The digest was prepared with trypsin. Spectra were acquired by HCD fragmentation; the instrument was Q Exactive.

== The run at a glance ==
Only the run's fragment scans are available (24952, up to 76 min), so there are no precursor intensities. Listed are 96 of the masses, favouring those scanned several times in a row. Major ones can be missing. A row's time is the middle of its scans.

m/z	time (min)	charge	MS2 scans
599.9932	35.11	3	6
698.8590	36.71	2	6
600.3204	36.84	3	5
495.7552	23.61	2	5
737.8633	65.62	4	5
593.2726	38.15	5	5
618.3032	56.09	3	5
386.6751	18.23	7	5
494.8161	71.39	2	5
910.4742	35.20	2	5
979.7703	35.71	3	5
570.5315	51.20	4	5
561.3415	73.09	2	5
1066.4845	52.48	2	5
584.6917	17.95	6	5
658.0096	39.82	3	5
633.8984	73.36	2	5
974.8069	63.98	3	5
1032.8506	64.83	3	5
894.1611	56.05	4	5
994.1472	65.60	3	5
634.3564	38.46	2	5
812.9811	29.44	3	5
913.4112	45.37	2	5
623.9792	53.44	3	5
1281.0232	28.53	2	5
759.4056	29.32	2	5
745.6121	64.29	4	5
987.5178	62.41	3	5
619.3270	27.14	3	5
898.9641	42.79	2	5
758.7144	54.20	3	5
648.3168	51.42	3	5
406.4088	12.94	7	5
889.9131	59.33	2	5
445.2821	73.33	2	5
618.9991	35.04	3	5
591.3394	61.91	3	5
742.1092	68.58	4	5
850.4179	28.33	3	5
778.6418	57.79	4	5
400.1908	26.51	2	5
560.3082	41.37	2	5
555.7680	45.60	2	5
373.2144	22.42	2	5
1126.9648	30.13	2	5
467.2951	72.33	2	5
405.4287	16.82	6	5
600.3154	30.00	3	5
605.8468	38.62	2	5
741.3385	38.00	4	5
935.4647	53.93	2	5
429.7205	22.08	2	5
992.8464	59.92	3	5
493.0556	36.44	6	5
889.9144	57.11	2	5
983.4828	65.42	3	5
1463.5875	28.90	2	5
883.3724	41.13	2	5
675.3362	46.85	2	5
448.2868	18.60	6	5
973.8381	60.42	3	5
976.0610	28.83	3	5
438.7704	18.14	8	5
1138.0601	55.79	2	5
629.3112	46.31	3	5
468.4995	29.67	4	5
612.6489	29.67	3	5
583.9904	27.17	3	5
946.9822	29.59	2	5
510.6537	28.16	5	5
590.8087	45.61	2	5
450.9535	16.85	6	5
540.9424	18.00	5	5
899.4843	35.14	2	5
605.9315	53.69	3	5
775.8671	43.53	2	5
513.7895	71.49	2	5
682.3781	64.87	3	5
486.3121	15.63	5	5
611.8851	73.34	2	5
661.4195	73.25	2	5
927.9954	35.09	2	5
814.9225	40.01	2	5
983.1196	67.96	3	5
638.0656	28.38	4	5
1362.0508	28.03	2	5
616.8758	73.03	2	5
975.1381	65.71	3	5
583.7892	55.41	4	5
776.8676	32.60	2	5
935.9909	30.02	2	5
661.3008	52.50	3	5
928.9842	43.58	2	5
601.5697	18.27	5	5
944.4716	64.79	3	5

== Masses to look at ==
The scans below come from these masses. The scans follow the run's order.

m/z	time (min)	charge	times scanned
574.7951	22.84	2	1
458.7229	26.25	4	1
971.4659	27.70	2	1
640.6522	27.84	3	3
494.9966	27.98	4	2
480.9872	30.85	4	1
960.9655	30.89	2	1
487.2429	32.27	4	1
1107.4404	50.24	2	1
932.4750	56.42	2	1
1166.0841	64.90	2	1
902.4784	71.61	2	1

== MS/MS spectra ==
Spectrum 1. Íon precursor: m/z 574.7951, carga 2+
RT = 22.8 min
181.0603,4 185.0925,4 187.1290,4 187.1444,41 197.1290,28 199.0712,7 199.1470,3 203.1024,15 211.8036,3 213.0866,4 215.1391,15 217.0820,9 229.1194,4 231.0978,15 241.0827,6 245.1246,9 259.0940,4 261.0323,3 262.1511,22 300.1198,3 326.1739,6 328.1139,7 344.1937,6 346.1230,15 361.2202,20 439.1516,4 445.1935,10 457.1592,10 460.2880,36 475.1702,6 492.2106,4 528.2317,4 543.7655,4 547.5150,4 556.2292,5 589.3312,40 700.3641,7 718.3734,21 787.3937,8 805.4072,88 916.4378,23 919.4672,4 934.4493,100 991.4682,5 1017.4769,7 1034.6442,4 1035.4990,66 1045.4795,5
Top candidate: ITESEEVVSR (0.99)
Identified fragments: y2 262.1511; y3 361.2202; y4 460.2880; y5 589.3312; y6 718.3734; y7 805.4072; y8 934.4493; y9 1035.4990; b2 215.1391; y2-NH3 245.1246; y3-NH3 344.1937; y6-H2O 700.3641; y7-H2O 787.3937; y8-H2O 916.4378; y9-H2O 1017.4769; b2-H2O 197.1290; b3-H2O 326.1739; a2 187.1444; internal-ES-H2O 199.0712; internal-TE-CO 203.1024; internal-TE-H2O 213.0866; internal-ES 217.0820; internal-EV 229.1194; internal-TE 231.0978; internal-EE-H2O 241.0827; internal-EE 259.0940; internal-ESE-H2O 328.1139; internal-ESE 346.1230; internal-SEEV 445.1935; internal-ESEE 475.1702

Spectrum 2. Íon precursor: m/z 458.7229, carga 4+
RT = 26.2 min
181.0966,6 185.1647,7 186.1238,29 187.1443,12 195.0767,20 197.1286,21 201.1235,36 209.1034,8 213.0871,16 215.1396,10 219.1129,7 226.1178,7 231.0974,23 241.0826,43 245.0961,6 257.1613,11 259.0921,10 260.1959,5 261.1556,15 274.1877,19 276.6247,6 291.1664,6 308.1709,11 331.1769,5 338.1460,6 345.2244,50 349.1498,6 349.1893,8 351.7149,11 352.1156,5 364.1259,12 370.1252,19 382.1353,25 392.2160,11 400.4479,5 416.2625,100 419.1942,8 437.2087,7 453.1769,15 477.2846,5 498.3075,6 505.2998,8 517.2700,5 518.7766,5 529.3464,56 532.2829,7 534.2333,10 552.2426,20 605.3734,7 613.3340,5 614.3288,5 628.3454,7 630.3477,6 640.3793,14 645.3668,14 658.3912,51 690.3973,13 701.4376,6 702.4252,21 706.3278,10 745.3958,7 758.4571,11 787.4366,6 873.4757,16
Top candidate: VAHEDPM(ox)YDIIRDNK (0.90)
Identified fragments: y2 261.1556; y4 532.2829; y5 645.3668; y6 758.4571; y7 873.4757; y8^2 518.7766; b3 308.1709; b4 437.2087; b4^2 219.1129; b5 552.2426; b5^2 276.6247; y5-NH3 628.3454; b5-H2O 534.2333

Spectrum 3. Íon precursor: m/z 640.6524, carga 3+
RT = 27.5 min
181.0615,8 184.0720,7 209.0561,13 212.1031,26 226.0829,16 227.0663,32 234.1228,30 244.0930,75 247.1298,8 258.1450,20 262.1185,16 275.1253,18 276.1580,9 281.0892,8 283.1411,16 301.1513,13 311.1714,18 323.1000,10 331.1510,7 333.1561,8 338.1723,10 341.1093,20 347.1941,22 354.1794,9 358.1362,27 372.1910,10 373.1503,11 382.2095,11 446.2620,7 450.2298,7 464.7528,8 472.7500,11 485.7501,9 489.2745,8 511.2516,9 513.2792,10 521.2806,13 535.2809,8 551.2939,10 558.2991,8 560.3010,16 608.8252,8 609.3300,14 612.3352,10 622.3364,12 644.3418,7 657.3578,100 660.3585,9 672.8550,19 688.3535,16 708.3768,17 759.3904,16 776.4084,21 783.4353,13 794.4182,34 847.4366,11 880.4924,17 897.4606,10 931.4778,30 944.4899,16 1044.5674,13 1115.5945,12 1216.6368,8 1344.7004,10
Top candidate: DQNFAGATAIHHPNVAEK (0.99)
Identified fragments: y2 276.1580; y3 347.1941; y4 446.2620; y5 560.3010; y6 657.3578; y7 794.4182; y8 931.4778; y9 1044.5674; y10 1115.5945; y10^2 558.2991; y11 1216.6368; y11^2 608.8252; y12^2 644.3418; y13 1344.7004; y13^2 672.8550; y14^2 708.3768; b2 244.0930; b3 358.1362; y2-H2O 258.1450; y7-H2O 776.4084; b2-H2O 226.0829; b2-NH3 227.0663; b3-NH3 341.1093; internal-PN 212.1031; internal-NF-CO 234.1228; internal-HH-CO 247.1298; internal-NF 262.1185; internal-HH 275.1253; internal-AGAT 301.1513; internal-PNV 311.1714; internal-NFA 333.1561; internal-PNVA 382.2095; internal-PNVAE 511.2516

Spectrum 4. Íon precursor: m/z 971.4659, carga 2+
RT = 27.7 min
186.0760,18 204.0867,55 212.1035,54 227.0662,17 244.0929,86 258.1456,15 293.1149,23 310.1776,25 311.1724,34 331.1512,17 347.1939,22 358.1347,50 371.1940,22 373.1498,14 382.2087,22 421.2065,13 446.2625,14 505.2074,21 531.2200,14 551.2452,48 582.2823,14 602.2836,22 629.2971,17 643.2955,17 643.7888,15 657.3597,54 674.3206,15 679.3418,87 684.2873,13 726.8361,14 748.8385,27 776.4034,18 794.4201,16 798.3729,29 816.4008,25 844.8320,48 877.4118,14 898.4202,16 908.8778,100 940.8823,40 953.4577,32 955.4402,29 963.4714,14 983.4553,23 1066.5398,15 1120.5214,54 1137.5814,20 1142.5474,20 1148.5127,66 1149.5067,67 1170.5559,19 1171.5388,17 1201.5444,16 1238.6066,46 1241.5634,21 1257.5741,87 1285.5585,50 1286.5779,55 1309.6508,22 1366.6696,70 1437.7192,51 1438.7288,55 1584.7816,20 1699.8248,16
Top candidate: not identified

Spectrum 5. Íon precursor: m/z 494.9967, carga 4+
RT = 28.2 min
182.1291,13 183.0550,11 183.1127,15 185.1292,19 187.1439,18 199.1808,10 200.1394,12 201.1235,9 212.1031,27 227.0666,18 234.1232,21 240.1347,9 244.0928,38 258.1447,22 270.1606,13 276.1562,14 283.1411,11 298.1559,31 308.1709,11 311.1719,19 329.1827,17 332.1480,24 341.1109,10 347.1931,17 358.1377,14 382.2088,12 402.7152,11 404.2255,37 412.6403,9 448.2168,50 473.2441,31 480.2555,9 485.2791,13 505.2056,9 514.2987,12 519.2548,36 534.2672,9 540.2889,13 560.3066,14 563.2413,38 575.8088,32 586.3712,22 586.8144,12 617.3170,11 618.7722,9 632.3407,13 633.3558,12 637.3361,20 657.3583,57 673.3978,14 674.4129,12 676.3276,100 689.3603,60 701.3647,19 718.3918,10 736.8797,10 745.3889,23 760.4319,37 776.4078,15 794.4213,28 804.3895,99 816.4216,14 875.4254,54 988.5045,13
Relative to scan 3, this peptide measures about 57.02 Da heavier. The peaks in common include scan 3's b2, b3, y2, y3, y5, y6 and y7. Shifted by that mass, divided by the ion's charge: scan 3's y8 to 988.5045, y10^2 to 586.8144, y11^2 to 637.3361, y13^2 to 701.3647, y14^2 to 736.8797.
Top candidate: DQNFAGATAIH(cam)HPNVAEK (0.85)
Identified fragments: y2 276.1562; y3 347.1931; y5 560.3066; y6 657.3583; y6^2 329.1827; y7 794.4213; y8 988.5045; y10^2 586.8144; y11^2 637.3361; y13^2 701.3647; y14^2 736.8797; b2 244.0928; b3 358.1377; b4 505.2056; y2-H2O 258.1447; y7-H2O 776.4078; b2-NH3 227.0666; b3-NH3 341.1109; internal-PNV 311.1719; internal-PNVA 382.2088; internal-TAIH(cam) 480.2555

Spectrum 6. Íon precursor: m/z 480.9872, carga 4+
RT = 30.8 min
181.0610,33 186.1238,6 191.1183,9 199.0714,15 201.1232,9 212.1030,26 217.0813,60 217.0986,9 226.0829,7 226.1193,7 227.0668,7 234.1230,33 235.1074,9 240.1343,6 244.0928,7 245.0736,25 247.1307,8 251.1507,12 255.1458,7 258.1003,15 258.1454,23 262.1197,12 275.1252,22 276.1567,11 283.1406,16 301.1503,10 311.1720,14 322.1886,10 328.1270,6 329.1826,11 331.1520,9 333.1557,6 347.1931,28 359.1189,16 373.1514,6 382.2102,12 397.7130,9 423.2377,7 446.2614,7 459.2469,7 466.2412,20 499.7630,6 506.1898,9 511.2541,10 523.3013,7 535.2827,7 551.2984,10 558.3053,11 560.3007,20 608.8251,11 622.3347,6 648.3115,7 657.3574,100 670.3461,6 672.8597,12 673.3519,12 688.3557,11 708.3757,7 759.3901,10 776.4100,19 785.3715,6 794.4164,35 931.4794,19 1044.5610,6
Relative to scan 3, the neutral mass is about 0.98 Da heavier. The peaks in common include that scan's y6, y7, y8, y9, y10^2, y11^2, y13^2 and y14^2. Moved by the same mass: that scan's b3 to 359.1189.
Top candidate: DQN(deam)FAGATAIHHPNVAEK (0.85); DQ(deam)NFAGATAIHHPNVAEK (0.15)
The doubt is over which residue is modified.
Identified fragments, assuming the first: y2 276.1567; y3 347.1931; y4 446.2614; y5 560.3007; y6 657.3574; y6^2 329.1826; y7 794.4164; y7^2 397.7130; y8 931.4794; y8^2 466.2412; y9 1044.5610; y10^2 558.3053; y11^2 608.8251; y13^2 672.8597; y14^2 708.3757; b2 244.0928; b3 359.1189; b4 506.1898; y2-H2O 258.1454; y7-H2O 776.4100; b2-H2O 226.0829; b2-NH3 227.0668; internal-PN 212.1030; internal-HH-CO 247.1307; internal-IH 251.1507; internal-HH 275.1252; internal-AGAT 301.1503; internal-PNV 311.1720; internal-AIH 322.1886; internal-PNVA 382.2102; internal-TAIH 423.2377; internal-AIHH 459.2469; internal-PNVAE 511.2541

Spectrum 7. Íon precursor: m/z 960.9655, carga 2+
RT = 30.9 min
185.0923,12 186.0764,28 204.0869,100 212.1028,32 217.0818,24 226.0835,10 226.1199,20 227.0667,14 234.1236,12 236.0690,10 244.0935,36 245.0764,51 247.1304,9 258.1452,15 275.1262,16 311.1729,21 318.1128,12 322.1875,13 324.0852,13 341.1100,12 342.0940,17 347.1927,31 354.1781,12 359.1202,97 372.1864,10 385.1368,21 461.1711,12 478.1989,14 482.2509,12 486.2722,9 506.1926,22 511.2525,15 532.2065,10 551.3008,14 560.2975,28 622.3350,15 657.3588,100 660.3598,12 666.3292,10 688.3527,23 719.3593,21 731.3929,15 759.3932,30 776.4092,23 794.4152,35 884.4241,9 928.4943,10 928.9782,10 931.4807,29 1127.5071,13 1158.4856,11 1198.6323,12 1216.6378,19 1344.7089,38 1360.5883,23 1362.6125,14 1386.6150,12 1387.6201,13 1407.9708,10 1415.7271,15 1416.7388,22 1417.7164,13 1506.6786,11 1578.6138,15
The same neutral mass as scan 6, in a different charge state and at about the same time. Shared peaks include that scan's b2, b3, b4, y3, y5, y6, y7 and y8.
Top candidate: DQN(deam)FAGATAIHHPNVAEK (0.95)
Identified fragments: y3 347.1927; y5 560.2975; y6 657.3588; y7 794.4152; y8 931.4807; y11 1216.6378; y13 1344.7089; y14 1415.7271; b2 244.0935; b3 359.1202; b4 506.1926; b11 1127.5071; y2-H2O 258.1452; y7-H2O 776.4092; y11-H2O 1198.6323; b2-H2O 226.0835; b2-NH3 227.0667; b3-H2O 341.1100; b3-NH3 342.0940; internal-PN 212.1028; internal-HH-CO 247.1304; internal-HH 275.1262; internal-PNV 311.1729; internal-AIH 322.1875; internal-PNVAE 511.2525; y14 iso1 1416.7388

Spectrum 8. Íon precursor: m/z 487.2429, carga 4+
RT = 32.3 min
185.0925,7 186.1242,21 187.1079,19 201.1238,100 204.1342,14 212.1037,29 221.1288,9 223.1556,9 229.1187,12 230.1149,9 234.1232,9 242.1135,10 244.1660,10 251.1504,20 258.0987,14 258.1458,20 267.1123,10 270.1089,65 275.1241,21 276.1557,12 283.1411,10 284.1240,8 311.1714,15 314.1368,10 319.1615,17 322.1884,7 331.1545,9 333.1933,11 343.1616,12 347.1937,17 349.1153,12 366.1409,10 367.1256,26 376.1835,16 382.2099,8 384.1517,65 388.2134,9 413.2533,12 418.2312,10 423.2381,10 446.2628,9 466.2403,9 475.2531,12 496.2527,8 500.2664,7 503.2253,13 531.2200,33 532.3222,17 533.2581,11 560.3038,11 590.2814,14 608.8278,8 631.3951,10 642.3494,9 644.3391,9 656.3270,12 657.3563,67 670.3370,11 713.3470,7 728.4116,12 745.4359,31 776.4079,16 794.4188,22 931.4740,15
Relative to scan 3, this peptide measures about 26.01 Da heavier. The peaks in common include that scan's y3, y4, y5, y6, y7, y8, y11^2 and y12^2. Shifted by that mass: that scan's b3 to 384.1517.
Top candidate: (+26)-DQNFAGATAIHHPNVAEK (0.85)
Identified fragments: y2 276.1557; y3 347.1937; y4 446.2628; y5 560.3038; y6 657.3563; y7 794.4188; y8 931.4740; y8^2 466.2403; y11^2 608.8278; y12^2 644.3391; b2 270.1089; b3 384.1517; b4 531.2200; y2-H2O 258.1458; y7-H2O 776.4079; b3-H2O 366.1409; b3-NH3 367.1256; a2 242.1135; a4 503.2253; internal-GAT-H2O 212.1037; internal-GAT 230.1149; internal-PNV 311.1714; internal-AIH 322.1884; internal-PNVA 382.2099; internal-TAIH 423.2381

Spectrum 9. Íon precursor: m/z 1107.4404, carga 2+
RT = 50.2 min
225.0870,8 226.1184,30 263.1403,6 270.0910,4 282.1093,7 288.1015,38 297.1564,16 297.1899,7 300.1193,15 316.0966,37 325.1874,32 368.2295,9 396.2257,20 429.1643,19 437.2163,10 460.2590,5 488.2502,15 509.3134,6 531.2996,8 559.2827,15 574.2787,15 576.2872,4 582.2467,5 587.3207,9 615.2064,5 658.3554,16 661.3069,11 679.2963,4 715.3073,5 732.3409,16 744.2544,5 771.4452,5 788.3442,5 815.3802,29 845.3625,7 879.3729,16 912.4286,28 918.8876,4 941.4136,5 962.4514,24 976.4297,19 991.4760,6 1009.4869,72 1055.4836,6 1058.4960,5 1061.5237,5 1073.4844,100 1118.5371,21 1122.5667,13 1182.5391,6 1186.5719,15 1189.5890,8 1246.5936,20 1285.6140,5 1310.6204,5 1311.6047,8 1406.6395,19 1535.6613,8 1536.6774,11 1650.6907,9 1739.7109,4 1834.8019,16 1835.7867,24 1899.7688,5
Top candidate: (+26)-EC(cam)PSDEC(cam)GAGVFM(ox)ASHFDR (0.90)
Identified fragments: y3 437.2163; y4 574.2787; y5 661.3069; y6 732.3409; y7 879.3729; y10 1182.5391; y12 1310.6204; b2 316.0966; b5 615.2064; b6 744.2544; y6-NH3 715.3073; y7-CH4SO 815.3802; y8-CH4SO 962.4514; y9-CH4SO 1061.5237; y10-CH4SO 1118.5371; y12-CH4SO 1246.5936; y13-CH4SO 1406.6395; y15-CH4SO 1650.6907; a2 288.1015

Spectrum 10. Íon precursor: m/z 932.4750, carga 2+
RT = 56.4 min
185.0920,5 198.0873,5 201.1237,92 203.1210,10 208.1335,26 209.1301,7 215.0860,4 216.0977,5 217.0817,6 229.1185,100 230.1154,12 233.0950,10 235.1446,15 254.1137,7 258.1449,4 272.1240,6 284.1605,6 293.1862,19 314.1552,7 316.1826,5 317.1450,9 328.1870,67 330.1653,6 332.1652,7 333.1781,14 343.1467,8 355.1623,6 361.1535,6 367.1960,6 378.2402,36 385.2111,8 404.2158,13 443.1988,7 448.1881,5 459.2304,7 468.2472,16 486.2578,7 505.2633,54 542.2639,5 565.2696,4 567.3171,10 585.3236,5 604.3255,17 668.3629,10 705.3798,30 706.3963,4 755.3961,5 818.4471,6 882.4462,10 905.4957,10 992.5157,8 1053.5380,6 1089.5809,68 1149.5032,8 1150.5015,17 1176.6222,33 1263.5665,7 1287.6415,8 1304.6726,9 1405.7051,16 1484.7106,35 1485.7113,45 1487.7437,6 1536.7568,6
Top candidate: DIVMTQSPSSLTVTAGEK (0.99)
Identified fragments: y3 333.1781; y4 404.2158; y5 505.2633; y6 604.3255; y7 705.3798; y9 905.4957; y10 992.5157; y11 1089.5809; y12 1176.6222; y13 1304.6726; y14 1405.7051; y15 1536.7568; b2 229.1185; b3 328.1870; b4 459.2304; y2-H2O 258.1449; y13-NH3 1287.6415; b5-H2O 542.2639; a2 201.1237; internal-SP 185.0920; internal-QS-H2O 198.0873; internal-MT-H2O 215.0860; internal-QS 216.0977; internal-TQ 230.1154; internal-MT 233.0950; internal-SPS-H2O 254.1137; internal-SPS 272.1240; internal-VMT-H2O 314.1552; internal-TQS 317.1450; internal-VMT 332.1652; internal-MTQ-H2O 343.1467; internal-MTQ 361.1535; internal-PSSL 385.2111; internal-MTQS 448.1881; internal-PSSLT 486.2578; internal-PSSLTV 585.3236

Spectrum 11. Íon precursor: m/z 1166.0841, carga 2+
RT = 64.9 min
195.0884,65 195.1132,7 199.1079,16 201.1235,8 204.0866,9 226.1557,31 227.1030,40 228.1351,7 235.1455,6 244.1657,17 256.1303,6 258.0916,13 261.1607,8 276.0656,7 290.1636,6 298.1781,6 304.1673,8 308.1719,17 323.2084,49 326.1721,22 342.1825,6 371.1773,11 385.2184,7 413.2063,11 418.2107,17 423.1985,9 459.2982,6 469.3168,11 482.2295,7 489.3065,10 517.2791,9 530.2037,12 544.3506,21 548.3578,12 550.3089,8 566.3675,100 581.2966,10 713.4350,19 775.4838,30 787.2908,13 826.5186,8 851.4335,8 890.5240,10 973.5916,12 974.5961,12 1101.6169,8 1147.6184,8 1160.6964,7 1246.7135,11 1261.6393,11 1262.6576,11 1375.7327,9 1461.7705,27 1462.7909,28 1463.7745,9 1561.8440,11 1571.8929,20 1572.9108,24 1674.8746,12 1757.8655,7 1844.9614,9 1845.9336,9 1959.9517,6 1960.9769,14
Top candidate: GHLDSM(ox)NVSLNQEDLNLLFR (0.90)
Identified fragments: y4 548.3578; y6 775.4838; y7 890.5240; y9 1147.6184; y10 1261.6393; y12 1461.7705; y14 1674.8746; b2 195.0884; b3 308.1719; b4 423.1985; y16-CH4SO 1844.9614; b3-H2O 290.1636

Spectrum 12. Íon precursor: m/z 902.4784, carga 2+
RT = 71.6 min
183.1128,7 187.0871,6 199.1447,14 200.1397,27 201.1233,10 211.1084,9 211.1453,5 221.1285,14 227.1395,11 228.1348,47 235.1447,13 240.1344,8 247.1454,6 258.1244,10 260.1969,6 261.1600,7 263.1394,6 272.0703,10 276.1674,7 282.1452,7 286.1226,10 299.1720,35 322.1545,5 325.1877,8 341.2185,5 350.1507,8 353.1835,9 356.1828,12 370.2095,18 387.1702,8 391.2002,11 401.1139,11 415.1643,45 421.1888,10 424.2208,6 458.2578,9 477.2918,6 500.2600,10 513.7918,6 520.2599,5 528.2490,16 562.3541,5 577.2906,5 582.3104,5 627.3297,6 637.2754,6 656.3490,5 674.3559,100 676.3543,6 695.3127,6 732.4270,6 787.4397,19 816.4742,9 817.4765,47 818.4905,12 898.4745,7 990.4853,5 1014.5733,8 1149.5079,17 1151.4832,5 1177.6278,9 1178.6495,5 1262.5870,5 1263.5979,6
Top candidate: NLAAAWYVQIPGMEIK (0.99)
Identified fragments: y2 260.1969; y6 674.3559; y7 787.4397; y8^2 458.2578; y9 1014.5733; y10 1177.6278; b2 228.1348; b3 299.1720; b4 370.2095; b6 627.3297; y6-H2O 656.3490; y8-NH3 898.4745; b2-NH3 211.1084; b3-NH3 282.1452; b4-NH3 353.1835; b5-NH3 424.2208; a2 200.1397; internal-IP 211.1453; internal-YV-CO 235.1447; internal-AW 258.1244; internal-YV 263.1394; internal-PGM 286.1226; internal-WY-CO 322.1545; internal-VQI 341.2185; internal-WY 350.1507; internal-YVQ 391.2002; internal-PGME 415.1643; internal-AWY 421.1888; internal-AWYV 520.2599; internal-PGMEI 528.2490

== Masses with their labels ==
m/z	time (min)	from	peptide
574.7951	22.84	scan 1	ITESEEVVSR
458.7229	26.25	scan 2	VAHEDPM(ox)YDIIRDNK
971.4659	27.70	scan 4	not assigned
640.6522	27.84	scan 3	DQNFAGATAIHHPNVAEK
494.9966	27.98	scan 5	DQNFAGATAIH(cam)HPNVAEK
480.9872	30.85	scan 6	DQN(deam)FAGATAIHHPNVAEK (site uncertain)
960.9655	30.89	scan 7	DQN(deam)FAGATAIHHPNVAEK
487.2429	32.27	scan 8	(+26)-DQNFAGATAIHHPNVAEK
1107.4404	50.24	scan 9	(+26)-EC(cam)PSDEC(cam)GAGVFM(ox)ASHFDR
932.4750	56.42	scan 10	DIVMTQSPSSLTVTAGEK
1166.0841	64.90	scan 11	GHLDSM(ox)NVSLNQEDLNLLFR
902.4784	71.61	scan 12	NLAAAWYVQIPGMEIK